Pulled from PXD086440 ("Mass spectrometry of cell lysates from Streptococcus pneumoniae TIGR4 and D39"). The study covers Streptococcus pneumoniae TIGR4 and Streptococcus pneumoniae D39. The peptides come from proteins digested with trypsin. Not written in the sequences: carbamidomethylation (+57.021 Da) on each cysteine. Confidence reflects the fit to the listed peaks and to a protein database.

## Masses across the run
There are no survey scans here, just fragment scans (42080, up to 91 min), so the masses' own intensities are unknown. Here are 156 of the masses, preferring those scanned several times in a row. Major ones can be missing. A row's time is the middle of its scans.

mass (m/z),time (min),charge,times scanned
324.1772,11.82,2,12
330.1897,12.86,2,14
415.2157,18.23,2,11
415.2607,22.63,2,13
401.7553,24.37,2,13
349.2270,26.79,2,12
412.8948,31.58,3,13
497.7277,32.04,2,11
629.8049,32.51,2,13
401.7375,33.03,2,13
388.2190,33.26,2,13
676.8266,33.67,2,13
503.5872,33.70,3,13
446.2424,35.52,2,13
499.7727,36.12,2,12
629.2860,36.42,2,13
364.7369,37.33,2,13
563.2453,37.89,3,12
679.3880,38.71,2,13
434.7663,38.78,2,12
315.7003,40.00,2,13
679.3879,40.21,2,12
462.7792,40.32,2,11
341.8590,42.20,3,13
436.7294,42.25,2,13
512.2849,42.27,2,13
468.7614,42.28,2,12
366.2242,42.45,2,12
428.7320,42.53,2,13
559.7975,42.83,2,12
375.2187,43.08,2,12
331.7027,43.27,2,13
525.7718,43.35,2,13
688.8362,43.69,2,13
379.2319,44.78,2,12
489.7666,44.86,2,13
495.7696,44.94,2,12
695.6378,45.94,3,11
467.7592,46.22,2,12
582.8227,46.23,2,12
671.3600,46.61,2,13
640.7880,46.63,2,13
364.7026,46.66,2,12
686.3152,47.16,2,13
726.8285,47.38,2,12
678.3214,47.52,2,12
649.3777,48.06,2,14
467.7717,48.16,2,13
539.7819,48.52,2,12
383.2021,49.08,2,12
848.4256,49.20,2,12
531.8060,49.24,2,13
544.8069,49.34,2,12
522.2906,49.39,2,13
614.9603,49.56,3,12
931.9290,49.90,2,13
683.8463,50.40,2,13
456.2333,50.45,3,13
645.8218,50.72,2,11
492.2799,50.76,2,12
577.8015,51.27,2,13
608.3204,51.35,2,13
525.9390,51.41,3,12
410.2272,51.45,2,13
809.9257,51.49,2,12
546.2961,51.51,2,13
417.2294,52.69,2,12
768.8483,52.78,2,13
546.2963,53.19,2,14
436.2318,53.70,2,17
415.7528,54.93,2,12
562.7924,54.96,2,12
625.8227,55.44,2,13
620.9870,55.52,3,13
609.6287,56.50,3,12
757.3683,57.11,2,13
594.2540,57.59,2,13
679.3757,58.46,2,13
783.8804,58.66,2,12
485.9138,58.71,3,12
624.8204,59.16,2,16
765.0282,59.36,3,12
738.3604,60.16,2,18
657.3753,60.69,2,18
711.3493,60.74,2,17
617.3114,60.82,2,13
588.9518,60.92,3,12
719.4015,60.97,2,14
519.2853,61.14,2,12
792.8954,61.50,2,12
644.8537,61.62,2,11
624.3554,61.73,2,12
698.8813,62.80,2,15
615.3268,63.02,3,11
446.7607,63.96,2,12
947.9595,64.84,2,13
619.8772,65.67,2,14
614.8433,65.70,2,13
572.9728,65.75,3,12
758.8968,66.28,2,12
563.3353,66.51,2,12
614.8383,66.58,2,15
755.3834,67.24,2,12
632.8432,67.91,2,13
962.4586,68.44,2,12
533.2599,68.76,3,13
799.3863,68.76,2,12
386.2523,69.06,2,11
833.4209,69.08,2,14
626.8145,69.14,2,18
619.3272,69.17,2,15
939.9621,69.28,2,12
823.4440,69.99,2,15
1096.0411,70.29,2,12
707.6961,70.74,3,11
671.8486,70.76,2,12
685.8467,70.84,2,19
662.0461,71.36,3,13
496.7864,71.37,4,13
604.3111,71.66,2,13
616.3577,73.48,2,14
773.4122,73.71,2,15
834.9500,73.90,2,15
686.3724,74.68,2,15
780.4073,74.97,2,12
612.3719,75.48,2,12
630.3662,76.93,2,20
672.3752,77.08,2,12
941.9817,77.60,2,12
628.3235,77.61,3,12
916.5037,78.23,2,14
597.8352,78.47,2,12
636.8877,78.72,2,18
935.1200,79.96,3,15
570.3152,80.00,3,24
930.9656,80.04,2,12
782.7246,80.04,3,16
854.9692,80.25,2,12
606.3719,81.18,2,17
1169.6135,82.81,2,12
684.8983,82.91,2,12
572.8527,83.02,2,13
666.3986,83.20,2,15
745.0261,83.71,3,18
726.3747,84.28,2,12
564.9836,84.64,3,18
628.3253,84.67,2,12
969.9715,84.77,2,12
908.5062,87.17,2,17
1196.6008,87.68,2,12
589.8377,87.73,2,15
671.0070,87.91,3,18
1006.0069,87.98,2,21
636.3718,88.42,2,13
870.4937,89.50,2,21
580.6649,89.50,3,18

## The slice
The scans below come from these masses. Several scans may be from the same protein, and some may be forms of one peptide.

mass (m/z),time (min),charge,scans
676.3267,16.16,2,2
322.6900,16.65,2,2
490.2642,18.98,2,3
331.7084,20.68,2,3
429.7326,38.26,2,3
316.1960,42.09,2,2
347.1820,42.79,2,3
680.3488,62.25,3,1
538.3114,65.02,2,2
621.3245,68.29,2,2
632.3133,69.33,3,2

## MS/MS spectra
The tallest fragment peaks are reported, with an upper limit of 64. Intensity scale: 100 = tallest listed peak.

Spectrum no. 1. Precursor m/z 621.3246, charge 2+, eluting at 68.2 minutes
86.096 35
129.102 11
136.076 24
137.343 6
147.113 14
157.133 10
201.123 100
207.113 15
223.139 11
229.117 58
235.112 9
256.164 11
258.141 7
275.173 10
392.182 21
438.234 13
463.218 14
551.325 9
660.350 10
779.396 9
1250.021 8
ID: DLAYIDIYQK
P(correct): 50%
Competing matches: DLAYLDIYQK (confidence 50%)
The sequence fits with Ile and with Leu.
From: Glycosyl transferase, family 2 (SP_1365, A0A0H2UQP1)
Ion assignments, taking the likeliest candidate: y1 147.11, y2 275.17, y3 438.23, b2 229.12, b4 463.22, y1-H2O 129.10, y2-NH3 258.14, a2 201.12, int. YID 392.18, immonium L/I 86.10, immonium Y 136.08

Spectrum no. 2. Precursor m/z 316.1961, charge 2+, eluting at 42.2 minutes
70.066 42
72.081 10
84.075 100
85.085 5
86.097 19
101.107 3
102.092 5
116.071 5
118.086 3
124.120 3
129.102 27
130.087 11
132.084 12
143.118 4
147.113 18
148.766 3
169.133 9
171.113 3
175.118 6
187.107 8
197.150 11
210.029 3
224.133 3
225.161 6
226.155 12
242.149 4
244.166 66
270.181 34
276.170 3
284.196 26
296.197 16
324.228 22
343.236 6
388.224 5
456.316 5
ID: not identified

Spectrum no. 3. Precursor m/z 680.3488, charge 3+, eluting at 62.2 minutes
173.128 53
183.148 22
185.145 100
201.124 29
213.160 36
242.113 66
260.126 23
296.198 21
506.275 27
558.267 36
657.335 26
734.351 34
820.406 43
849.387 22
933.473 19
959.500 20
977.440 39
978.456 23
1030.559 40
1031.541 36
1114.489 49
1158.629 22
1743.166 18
ID: VITVVLNADHQDNNPYAR
P(correct): 90%
Competing matches: none
From: serine-type D-Ala-D-Ala carboxypeptidase (dacA, A0A0H2UPH1)
Ion assignments: y4 506.28, y6 734.35, y7 849.39, y8 977.44, y9 1114.49, b2 213.16, b3-H2O 296.20

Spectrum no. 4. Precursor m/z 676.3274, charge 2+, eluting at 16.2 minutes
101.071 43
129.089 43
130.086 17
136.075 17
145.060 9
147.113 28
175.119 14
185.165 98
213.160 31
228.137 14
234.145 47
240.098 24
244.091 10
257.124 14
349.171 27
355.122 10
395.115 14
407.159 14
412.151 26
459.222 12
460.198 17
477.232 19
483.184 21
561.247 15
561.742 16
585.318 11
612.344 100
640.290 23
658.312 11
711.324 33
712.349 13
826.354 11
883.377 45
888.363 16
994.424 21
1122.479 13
ID: IVQQGDAYQDSK
P(correct): 99%
Competing matches: none
From: serine-type D-Ala-D-Ala carboxypeptidase (dacA, A0A0H2UPH1)
Ion assignments: y1 147.11, y2 234.15, y3 349.17, y4 477.23, y5 640.29, y6 711.32, y7 826.35, y8 883.38, b2 213.16, b7 712.35, y1-NH3 130.09, y4-H2O 459.22, y4-NH3 460.20, y9-NH3 994.42, y10-NH3 1122.48, y10-H2O(2+) 561.25, y10-NH3(2+) 561.74, a2 185.17, int. QD 244.09, int. QQ 257.12, immonium Q 101.07, immonium Y 136.08

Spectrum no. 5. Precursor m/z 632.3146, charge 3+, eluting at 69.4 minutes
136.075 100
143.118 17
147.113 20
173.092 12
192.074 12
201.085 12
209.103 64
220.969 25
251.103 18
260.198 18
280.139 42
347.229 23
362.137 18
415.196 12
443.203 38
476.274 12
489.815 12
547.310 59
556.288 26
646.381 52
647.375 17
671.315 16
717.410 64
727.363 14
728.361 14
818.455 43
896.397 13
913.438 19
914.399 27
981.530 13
ID: unidentified
Several fragments fit a peptide of similar m/z: AHAYLNGADYTAVAESLK (3+, m/z 631.98): y1 147.11, b2 209.10, y2 260.20, b3 280.14, y3 347.23, b4 443.20, y4 476.27, y5 547.31, b5 556.29, y6 646.38, y7 717.41, y9 981.53

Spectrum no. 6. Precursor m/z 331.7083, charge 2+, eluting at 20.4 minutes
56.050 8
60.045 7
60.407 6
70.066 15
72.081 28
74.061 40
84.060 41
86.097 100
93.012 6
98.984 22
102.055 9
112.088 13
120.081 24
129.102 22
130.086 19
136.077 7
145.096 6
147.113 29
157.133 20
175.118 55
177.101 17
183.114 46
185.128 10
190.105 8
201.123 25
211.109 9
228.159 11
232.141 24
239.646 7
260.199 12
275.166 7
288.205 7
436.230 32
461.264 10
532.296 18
ID: unknown

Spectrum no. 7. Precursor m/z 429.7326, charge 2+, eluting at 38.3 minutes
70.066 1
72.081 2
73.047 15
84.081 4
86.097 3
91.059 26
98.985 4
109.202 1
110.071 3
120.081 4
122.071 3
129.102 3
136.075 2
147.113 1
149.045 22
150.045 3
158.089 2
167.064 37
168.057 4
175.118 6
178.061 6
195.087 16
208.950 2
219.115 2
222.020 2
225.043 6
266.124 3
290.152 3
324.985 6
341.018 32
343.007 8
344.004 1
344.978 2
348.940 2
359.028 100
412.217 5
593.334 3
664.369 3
ID: GHAFAISR
P(correct): 90%
Competing matches: none
From: Glycosyl transferase, family 2 (SP_1365, A0A0H2UQP1)
Ion assignments: y1 175.12, y5 593.33, y6 664.37, b2 195.09, b3 266.12, y1-NH3 158.09, b6-H2O(2+) 290.15, immonium L/I 86.10, immonium H 110.07, immonium F 120.08

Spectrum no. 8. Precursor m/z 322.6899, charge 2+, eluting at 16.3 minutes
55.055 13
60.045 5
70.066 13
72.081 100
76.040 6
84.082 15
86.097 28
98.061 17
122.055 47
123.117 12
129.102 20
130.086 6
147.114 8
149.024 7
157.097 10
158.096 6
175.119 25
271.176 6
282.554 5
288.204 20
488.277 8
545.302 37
ID: no peptide assigned

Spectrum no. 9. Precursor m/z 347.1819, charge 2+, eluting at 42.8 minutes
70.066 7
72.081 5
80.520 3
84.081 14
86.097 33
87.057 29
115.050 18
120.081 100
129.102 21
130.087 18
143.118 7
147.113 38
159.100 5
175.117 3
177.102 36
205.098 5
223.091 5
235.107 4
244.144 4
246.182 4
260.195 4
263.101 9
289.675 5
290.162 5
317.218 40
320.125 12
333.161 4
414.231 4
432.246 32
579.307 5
ID: GGFDGLK
P(correct): 99%
Competing matches: none
From: serine-type D-Ala-D-Ala carboxypeptidase (dacA, A0A0H2UPH1)
Ion assignments: y1 147.11, y2 260.20, y3 317.22, y4 432.25, y5 579.31, y5(2+) 290.16, b2 115.05, y1-H2O 129.10, y1-NH3 130.09, y4-H2O 414.23, int. GF-CO 177.10, int. GF 205.10, int. FD-CO 235.11, int. FD 263.10, int. GFD 320.13, immonium K-NH3 84.08, immonium L/I 86.10, immonium F 120.08

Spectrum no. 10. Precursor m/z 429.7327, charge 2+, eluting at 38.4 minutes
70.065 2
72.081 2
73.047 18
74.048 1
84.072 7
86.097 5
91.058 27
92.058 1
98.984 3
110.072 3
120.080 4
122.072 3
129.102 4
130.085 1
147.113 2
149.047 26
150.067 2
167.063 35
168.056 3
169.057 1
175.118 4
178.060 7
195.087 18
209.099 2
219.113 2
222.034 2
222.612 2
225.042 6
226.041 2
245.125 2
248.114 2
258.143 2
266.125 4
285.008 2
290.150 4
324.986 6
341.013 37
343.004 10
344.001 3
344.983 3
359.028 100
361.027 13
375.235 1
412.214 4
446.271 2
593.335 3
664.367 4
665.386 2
Same precursor as scan 7 and at about the same time. Recurring here: scan 7's b2, b3, y1, y5 and y6.
ID: GHAFAISR
P(correct): 90%
Competing matches: none
From: Glycosyl transferase, family 2 (SP_1365, A0A0H2UQP1)
Ion assignments: y1 175.12, y3 375.24, y4 446.27, y5 593.34, y6 664.37, b2 195.09, b3 266.13, y2-NH3 245.13, b3-H2O 248.11, b6-H2O(2+) 290.15, immonium L/I 86.10, immonium H 110.07, immonium F 120.08

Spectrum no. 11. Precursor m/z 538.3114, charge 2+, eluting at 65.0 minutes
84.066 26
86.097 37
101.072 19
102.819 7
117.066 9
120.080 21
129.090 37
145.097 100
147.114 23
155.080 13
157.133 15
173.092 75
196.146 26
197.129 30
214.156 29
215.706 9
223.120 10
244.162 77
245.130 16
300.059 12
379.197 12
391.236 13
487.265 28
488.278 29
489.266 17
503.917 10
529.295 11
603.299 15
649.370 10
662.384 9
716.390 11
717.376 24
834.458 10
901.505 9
ID: QIATALSFPK
P(correct): 98%
Competing matches: none
From: Glycosyl transferase, family 2 (SP_1365, A0A0H2UQP1)
Ion assignments: y1 147.11, y2 244.16, y3 391.24, y6 662.38, y8 834.46, a1 101.07, a2 214.16, immonium L/I 86.10, immonium F 120.08

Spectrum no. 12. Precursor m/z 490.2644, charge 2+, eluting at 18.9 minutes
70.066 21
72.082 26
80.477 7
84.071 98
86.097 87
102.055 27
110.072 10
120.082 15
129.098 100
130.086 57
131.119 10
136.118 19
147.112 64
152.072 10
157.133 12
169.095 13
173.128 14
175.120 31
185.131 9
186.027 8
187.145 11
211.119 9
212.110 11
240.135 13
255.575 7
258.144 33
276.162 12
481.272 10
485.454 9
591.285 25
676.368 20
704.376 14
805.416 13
ID: unidentified

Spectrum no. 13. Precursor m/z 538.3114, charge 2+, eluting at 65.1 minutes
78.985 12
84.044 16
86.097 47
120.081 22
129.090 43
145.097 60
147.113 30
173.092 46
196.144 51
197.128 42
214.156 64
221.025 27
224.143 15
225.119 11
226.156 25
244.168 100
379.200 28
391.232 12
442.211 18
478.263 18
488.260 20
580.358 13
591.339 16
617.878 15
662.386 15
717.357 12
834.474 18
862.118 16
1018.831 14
The same precursor as scan 11 and at about the same time. Recurring here: that scan's y1, y2, y3, y6 and y8.
ID: QIATALSFPK
P(correct): 99%
Competing matches: none
From: Glycosyl transferase, family 2 (SP_1365, A0A0H2UQP1)
Ion assignments: y1 147.11, y2 244.17, y3 391.23, y4 478.26, y5 591.34, y6 662.39, y8 834.47, y2-H2O 226.16, b2-H2O 224.14, a2 214.16, int. AT-CO 145.10, int. AT 173.09, immonium Q-NH3 84.04, immonium L/I 86.10, immonium F 120.08

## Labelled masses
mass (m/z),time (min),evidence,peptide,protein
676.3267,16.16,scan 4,IVQQGDAYQDSK,dacA
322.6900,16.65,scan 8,not assigned,-
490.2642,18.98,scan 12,not assigned,-
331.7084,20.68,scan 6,not assigned,-
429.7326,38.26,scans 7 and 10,GHAFAISR,"Glycosyl transferase, family 2 (A0A0H2UQP1)"
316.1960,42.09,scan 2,not assigned,-
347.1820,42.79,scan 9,GGFDGLK,dacA
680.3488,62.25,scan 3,VITVVLNADHQDNNPYAR,dacA
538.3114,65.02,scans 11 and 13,QIATALSFPK,"Glycosyl transferase, family 2 (A0A0H2UQP1)"
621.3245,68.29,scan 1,DLAYIDIYQK (I or L uncertain),"Glycosyl transferase, family 2 (A0A0H2UQP1)"
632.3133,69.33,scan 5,not assigned,-

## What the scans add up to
- Scans 1, 7, 10, 11 and 13: 3 peptides of Glycosyl transferase, family 2 (SP_1365, A0A0H2UQP1). These scans cover residues 168-177, 223-232 and 284-291 of its 328 residues.
- Scans 3, 4 and 9: 3 peptides of serine-type D-Ala-D-Ala carboxypeptidase (dacA, A0A0H2UPH1). These scans cover residues 233-239, 261-278 and 298-309 of its 413 residues.